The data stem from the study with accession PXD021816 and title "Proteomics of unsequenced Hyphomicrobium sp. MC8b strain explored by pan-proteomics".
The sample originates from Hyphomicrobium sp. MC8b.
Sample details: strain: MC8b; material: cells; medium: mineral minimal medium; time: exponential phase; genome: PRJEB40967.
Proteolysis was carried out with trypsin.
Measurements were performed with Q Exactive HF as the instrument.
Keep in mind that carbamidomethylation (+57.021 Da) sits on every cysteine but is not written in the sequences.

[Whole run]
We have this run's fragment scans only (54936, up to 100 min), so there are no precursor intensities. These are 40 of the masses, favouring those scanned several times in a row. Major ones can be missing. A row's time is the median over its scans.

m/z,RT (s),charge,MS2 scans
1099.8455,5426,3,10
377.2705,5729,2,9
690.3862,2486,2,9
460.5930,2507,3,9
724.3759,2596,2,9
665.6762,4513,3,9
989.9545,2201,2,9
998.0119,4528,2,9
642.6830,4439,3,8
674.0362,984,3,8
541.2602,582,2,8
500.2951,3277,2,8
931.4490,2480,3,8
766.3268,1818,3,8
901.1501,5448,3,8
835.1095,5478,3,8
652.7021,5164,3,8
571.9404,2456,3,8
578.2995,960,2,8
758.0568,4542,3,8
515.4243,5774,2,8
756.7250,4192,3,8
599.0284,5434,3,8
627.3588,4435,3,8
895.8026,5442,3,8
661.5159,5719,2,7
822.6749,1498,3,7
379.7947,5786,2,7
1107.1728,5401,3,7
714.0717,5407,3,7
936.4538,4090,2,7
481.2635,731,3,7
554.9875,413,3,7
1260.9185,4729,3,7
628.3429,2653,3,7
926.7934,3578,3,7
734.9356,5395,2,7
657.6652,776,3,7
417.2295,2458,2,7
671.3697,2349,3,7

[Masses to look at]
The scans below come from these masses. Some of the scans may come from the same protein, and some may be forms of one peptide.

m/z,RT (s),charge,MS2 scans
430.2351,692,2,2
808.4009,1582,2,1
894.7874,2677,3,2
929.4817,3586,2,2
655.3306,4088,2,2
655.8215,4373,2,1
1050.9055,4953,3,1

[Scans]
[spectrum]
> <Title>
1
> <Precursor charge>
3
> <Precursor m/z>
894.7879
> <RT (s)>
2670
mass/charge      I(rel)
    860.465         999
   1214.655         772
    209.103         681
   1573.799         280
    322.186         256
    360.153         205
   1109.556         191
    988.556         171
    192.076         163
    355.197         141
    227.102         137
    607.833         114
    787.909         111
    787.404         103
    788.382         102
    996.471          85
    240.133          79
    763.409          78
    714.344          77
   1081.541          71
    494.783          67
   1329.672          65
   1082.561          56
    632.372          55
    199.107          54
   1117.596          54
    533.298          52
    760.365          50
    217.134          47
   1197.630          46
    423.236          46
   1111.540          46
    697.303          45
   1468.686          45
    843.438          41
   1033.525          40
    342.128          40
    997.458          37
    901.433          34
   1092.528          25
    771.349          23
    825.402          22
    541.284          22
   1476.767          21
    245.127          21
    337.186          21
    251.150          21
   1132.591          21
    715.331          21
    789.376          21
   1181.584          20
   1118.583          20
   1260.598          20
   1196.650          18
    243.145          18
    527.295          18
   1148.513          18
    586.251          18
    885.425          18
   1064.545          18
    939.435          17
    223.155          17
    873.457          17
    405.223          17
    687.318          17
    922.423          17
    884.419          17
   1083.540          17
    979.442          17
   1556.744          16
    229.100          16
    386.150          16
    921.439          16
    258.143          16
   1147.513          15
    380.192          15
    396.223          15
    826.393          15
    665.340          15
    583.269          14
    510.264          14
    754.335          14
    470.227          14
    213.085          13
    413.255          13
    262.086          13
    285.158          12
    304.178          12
What each peak is: 533.298 y5; 632.372 y6 +V; 763.409 y7 +M; 860.465 y8 +P; 988.556 y9 +K; 494.783 y9++; 1117.596 y10 +E; 1214.655 y11 +P; 607.833 y11++; 1329.672 y12 +D; 665.340 y12++; 1476.767 y13 +F; 1573.799 y14 +P; 787.404 y14++; 209.103 b2 +AH; 322.186 b3 +I; 423.236 b4 +T; 583.269 b5 +C; 697.303 b6 +N; 825.402 b7 +K; 939.435 b8 +N; 470.227 b8++; 996.471 b9 +G; 1109.556 b10 +I; 1468.686 b13 +PFD; 843.438 y8-NH3; 1196.650 y11-H2O; 1197.630 y11-NH3; 304.178 b3-H2O; 405.223 b4-H2O; 921.439 b8-H2O; 922.423 b8-NH3; 979.442 b9-NH3; 1092.528 b10-NH3; 199.107 internal-PE-CO; 213.085 internal-DP; 217.134 internal-PF-CO; 223.155 internal-HI-CO; 227.102 internal-PE; 229.100 internal-PM; 240.133 internal-EK-H2O; 243.145 internal-NK; 245.127 internal-PF; 251.150 internal-HI; 258.143 internal-EK; 262.086 internal-TC; 285.158 internal-NGI; 337.186 internal-PEK-H2O; 342.128 internal-DPE; 355.197 internal-PEK; 360.153 internal-PFD; 586.251 internal-PFDPE; 714.344 internal-PFDPEK; 787.909 y14++ isotope
Peptide call: AHITCNKNGIPFDPEKPMVTSGIR (confidence 0.99)

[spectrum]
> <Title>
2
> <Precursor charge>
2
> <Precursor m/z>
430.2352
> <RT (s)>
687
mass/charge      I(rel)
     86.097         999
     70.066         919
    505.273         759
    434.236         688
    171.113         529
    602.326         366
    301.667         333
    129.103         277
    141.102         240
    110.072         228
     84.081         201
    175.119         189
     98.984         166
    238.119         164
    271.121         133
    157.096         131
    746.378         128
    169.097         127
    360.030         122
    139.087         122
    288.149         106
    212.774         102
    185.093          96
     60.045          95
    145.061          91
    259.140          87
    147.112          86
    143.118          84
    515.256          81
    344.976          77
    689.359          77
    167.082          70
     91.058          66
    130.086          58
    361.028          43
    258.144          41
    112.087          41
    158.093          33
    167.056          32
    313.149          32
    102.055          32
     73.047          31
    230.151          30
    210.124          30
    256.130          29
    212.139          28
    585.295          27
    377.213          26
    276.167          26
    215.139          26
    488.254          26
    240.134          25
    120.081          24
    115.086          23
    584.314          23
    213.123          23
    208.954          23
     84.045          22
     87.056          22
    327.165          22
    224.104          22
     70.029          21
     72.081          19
What each peak is: 175.119 y1 +R; 276.167 y2 +T; 377.213 y3 +T; 434.236 y4 +G; 505.273 y5 +A; 602.326 y6 +P; 301.667 y6++; 689.359 y7 +S; 746.378 y8 +G; 171.113 b2 +LG; 258.144 b3 +S; 158.093 y1-NH3; 259.140 y2-NH3; 585.295 y6-NH3; 240.134 b3-H2O; 143.118 a2; 230.151 a3; 141.102 internal-PA-CO; 145.061 internal-GS; 157.096 internal-SP-CO; 167.082 internal-SP-H2O; 169.097 internal-PA; 185.093 internal-SP; 238.119 internal-SPA-H2O; 256.130 internal-SPA; 313.149 internal-GSPA; 327.165 internal-PAGT; 60.045 S immonium; 70.066 P immonium; 86.097 L/I immonium; 112.087 R-NH3 immonium
Peptide call: LGSPAGTTR (confidence 0.99)

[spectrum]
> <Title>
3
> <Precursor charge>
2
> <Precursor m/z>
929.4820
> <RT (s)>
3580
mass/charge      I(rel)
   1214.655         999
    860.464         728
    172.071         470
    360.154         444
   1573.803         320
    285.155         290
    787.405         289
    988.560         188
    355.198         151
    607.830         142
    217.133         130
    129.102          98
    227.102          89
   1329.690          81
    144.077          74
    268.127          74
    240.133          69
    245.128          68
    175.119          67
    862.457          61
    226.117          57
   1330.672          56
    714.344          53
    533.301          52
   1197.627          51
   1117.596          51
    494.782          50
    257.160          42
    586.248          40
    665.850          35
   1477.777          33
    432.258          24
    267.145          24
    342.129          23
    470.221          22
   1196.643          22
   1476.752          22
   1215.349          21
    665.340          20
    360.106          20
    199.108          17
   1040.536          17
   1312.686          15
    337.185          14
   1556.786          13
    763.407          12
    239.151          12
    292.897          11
Against scan 1, this peptide measures about 824.39 Da lighter. The peaks in common include that scan's y10, y11, y11++, y12, y12++, y13, y14 and y14++. Moved by the same mass: scan 1's b10 to 285.155 (b3 here).
What each peak is: 175.119 y1 +R; 432.258 y4 +SGI; 533.301 y5 +T; 763.407 y7 +MV; 860.464 y8 +P; 988.560 y9 +K; 494.782 y9++; 1117.596 y10 +E; 1214.655 y11 +P; 607.830 y11++; 1329.690 y12 +D; 665.340 y12++; 1476.752 y13 +F; 1573.803 y14 +P; 787.405 y14++; 172.071 b2 +NG; 285.155 b3 +I; 1196.643 y11-H2O; 1197.627 y11-NH3; 1556.786 y14-NH3; 267.145 b3-H2O; 268.127 b3-NH3; 144.077 a2; 257.160 a3; 199.108 internal-PE-CO; 217.133 internal-PF-CO; 227.102 internal-PE; 245.128 internal-PF; 337.185 internal-PEK-H2O; 342.129 internal-DPE; 355.198 internal-PEK; 360.154 internal-PFD; 470.221 internal-DPEK; 586.248 internal-PFDPE; 714.344 internal-PFDPEK
Peptide call: NGIPFDPEKPMVTSGIR (confidence 0.99)

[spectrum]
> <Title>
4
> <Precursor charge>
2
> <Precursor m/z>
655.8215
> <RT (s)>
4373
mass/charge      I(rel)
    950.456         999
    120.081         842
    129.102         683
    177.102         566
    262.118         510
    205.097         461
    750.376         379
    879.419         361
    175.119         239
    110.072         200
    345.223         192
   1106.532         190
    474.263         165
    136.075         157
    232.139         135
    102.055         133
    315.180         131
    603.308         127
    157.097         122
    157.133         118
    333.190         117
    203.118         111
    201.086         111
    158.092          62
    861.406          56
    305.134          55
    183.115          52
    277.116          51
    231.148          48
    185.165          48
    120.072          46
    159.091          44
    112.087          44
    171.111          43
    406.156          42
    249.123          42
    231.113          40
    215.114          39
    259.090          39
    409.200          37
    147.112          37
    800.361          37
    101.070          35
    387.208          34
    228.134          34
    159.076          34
What each peak is: 175.119 y1 +R; 232.139 y2 +G; 345.223 y3 +I; 474.263 y4 +E; 603.308 y5 +Q[+0.9840]; 750.376 y6 +F; 879.419 y7 +E; 950.456 y8 +A; 205.097 b2 +GF; 262.118 b3 +G; 158.092 y1-NH3; 215.114 y2-NH3; 861.406 y7-H2O; 177.102 a2; 129.102 internal-GV-CO; 157.097 internal-GV; 171.111 internal-VA; 201.086 internal-AE; 228.134 internal-GVA; 249.123 internal-EF-CO; 259.090 internal-Q[+0.9840]E; 277.116 internal-EF; 102.055 E immonium; 112.087 R-NH3 immonium; 120.081 F immonium
Peptide call: GFGVAEFQ[+0.9840]EIGR (confidence 0.99)

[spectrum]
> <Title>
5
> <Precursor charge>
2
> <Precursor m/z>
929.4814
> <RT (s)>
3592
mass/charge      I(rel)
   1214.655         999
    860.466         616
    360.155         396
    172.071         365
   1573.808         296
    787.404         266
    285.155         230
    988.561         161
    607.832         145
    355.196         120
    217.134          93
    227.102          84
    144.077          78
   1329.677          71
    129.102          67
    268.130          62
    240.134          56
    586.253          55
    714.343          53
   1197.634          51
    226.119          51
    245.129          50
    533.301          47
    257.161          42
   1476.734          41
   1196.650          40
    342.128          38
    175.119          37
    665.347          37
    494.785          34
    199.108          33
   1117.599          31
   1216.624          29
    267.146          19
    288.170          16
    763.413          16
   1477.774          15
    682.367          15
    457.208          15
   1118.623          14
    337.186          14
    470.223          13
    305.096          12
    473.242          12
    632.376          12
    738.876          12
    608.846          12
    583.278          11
Same precursor as scan 3 and at about the same time. Recurring here: scan 3's y10, y11, y11++, y12, y12++, y13, y14 and y14++.
What each peak is: 175.119 y1 +R; 533.301 y5; 632.376 y6 +V; 763.413 y7 +M; 860.466 y8 +P; 988.561 y9 +K; 494.785 y9++; 1117.599 y10 +E; 1214.655 y11 +P; 607.832 y11++; 1329.677 y12 +D; 665.347 y12++; 1476.734 y13 +F; 738.876 y13++; 1573.808 y14 +P; 787.404 y14++; 172.071 b2 +NG; 285.155 b3 +I; 1196.650 y11-H2O; 1197.634 y11-NH3; 267.146 b3-H2O; 268.130 b3-NH3; 144.077 a2; 257.161 a3; 199.108 internal-PE-CO; 217.134 internal-PF-CO; 227.102 internal-PE; 245.129 internal-PF; 337.186 internal-PEK-H2O; 342.128 internal-DPE; 355.196 internal-PEK; 360.155 internal-PFD; 457.208 internal-PFDP; 470.223 internal-DPEK; 473.242 internal-IPFD; 586.253 internal-PFDPE; 714.343 internal-PFDPEK
Peptide call: NGIPFDPEKPMVTSGIR (confidence 0.99)

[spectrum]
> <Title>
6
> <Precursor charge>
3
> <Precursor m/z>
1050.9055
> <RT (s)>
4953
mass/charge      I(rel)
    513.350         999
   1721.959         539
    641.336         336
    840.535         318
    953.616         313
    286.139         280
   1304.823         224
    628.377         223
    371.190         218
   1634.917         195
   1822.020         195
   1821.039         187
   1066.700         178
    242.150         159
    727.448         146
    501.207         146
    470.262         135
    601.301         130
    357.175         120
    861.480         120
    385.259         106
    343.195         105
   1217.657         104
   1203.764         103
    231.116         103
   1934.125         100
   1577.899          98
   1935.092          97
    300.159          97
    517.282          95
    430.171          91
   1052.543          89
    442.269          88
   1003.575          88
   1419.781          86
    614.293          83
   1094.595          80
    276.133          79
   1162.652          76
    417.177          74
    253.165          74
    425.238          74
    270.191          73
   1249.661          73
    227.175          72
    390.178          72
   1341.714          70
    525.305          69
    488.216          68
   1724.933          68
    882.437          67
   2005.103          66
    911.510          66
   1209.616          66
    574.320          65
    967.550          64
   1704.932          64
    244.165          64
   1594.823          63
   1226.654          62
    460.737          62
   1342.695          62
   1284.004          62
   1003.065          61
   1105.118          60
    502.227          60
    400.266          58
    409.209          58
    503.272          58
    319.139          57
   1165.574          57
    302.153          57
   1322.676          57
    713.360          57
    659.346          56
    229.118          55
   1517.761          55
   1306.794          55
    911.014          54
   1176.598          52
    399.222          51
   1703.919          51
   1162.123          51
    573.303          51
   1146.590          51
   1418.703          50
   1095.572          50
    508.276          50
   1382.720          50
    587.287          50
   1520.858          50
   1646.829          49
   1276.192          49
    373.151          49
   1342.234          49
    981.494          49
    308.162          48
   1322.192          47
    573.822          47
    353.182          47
What each peak is: 244.165 y2 +PK; 400.266 y3 +R; 513.350 y4 +L; 628.377 y5 +D; 727.448 y6 +V; 840.535 y7 +L; 953.616 y8 +I; 1066.700 y9 +L; 1203.764 y10 +H; 1304.823 y11 +T; 1520.858 y13 +TD; 1577.899 y14 +G; 1634.917 y15 +G; 1721.959 y16 +S; 861.480 y16++; 1821.039 y17 +V; 911.014 y17++; 1934.125 y18 +L; 967.550 y18++; 1003.065 y19++ +A; 1105.118 y21++ +GF; 1162.123 y22++ +N; 242.150 b3 +ALG; 371.190 b4 +E; 470.262 b5 +V; 601.301 b6 +M; 1703.919 y16-H2O; 1704.932 y16-NH3; 1217.657 y23-NH3++; 353.182 b4-H2O; 981.494 b10-H2O; 343.195 a4; 442.269 a5; 573.303 a6; 227.175 internal-LI; 229.118 internal-EV; 231.116 internal-VM; 270.191 internal-LR; 276.133 internal-GFA; 286.139 internal-GEV; 319.139 internal-NGF; 390.178 internal-NGFA; 399.222 internal-LGEV; 417.177 internal-GEVM; 911.510 y17++ isotope; 1003.575 y19++ isotope
Peptide call: ALGEVMVQNGFALVSGGTDTHLILVDLRPK (confidence 0.99)

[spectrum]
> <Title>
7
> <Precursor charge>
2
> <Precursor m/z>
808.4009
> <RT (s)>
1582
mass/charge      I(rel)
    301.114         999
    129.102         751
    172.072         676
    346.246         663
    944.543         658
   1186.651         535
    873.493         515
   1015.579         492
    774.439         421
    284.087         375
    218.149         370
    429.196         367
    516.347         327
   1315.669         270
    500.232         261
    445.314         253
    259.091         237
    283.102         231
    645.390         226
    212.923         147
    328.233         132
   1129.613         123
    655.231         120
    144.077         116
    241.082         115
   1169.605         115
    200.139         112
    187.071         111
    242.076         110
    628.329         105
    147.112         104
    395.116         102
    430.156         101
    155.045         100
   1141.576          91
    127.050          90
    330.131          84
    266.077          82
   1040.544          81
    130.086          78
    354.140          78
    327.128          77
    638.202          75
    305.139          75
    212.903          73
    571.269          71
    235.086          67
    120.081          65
What each peak is: nothing assigned
Peptide call: no confident match

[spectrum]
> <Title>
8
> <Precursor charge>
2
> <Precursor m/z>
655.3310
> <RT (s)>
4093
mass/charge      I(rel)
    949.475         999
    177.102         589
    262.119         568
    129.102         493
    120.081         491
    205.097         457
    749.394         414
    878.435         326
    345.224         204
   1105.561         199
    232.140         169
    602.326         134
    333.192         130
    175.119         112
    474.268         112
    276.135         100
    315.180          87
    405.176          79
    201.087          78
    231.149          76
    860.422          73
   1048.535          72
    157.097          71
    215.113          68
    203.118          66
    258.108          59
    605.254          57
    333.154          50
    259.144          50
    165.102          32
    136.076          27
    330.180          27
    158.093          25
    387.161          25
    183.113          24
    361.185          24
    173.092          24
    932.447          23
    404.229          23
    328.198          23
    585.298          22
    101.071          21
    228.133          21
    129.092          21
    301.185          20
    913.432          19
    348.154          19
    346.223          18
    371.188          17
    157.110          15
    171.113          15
Compared with scan 4, the neutral mass is about 0.98 Da lighter. Recurring here: scan 4's b2, b3, y1, y2, y3 and y4. Shifted by that mass: that scan's y5 to 602.326, y6 to 749.394, y7 to 878.435, y8 to 949.475.
What each peak is: 175.119 y1 +R; 232.140 y2 +G; 345.224 y3 +I; 474.268 y4 +E; 602.326 y5 +Q; 749.394 y6 +F; 878.435 y7 +E; 949.475 y8 +A; 1048.535 y9 +V; 1105.561 y10 +G; 205.097 b2 +GF; 262.119 b3 +G; 361.185 b4 +V; 157.110 y1-H2O; 158.093 y1-NH3; 215.113 y2-NH3; 328.198 y3-NH3; 585.298 y5-NH3; 860.422 y7-H2O; 932.447 y8-NH3; 177.102 a2; 333.192 a4; 129.102 internal-GV-CO; 157.097 internal-GV; 171.113 internal-VA; 173.092 internal-AE-CO; 201.087 internal-AE; 228.133 internal-GVA; 258.108 internal-QE; 276.135 internal-FQ; 348.154 internal-AEF; 405.176 internal-EFQ; 101.071 Q immonium; 120.081 F immonium
Peptide call: GFGVAEFQEIGR (confidence 0.99)

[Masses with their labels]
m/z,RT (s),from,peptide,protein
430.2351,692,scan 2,LGSPAGTTR,glyA
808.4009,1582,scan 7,not assigned,-
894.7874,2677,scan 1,AHITCNKNGIPFDPEKPMVTSGIR,glyA
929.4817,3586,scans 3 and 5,NGIPFDPEKPMVTSGIR,glyA
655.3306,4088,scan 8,GFGVAEFQEIGR,glyA
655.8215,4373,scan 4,GFGVAEFQ[+0.9840]EIGR,glyA
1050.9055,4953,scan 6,ALGEVMVQNGFALVSGGTDTHLILVDLRPK,glyA

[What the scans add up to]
- Scans 1, 2, 3, 4, 5, 6 and 8: 5 peptides of Serine hydroxymethyltransferase (glyA, N0BCL8, Hyphomicrobium denitrificans). These scans cover residues 308-337 and 351-395 of its 434 residues.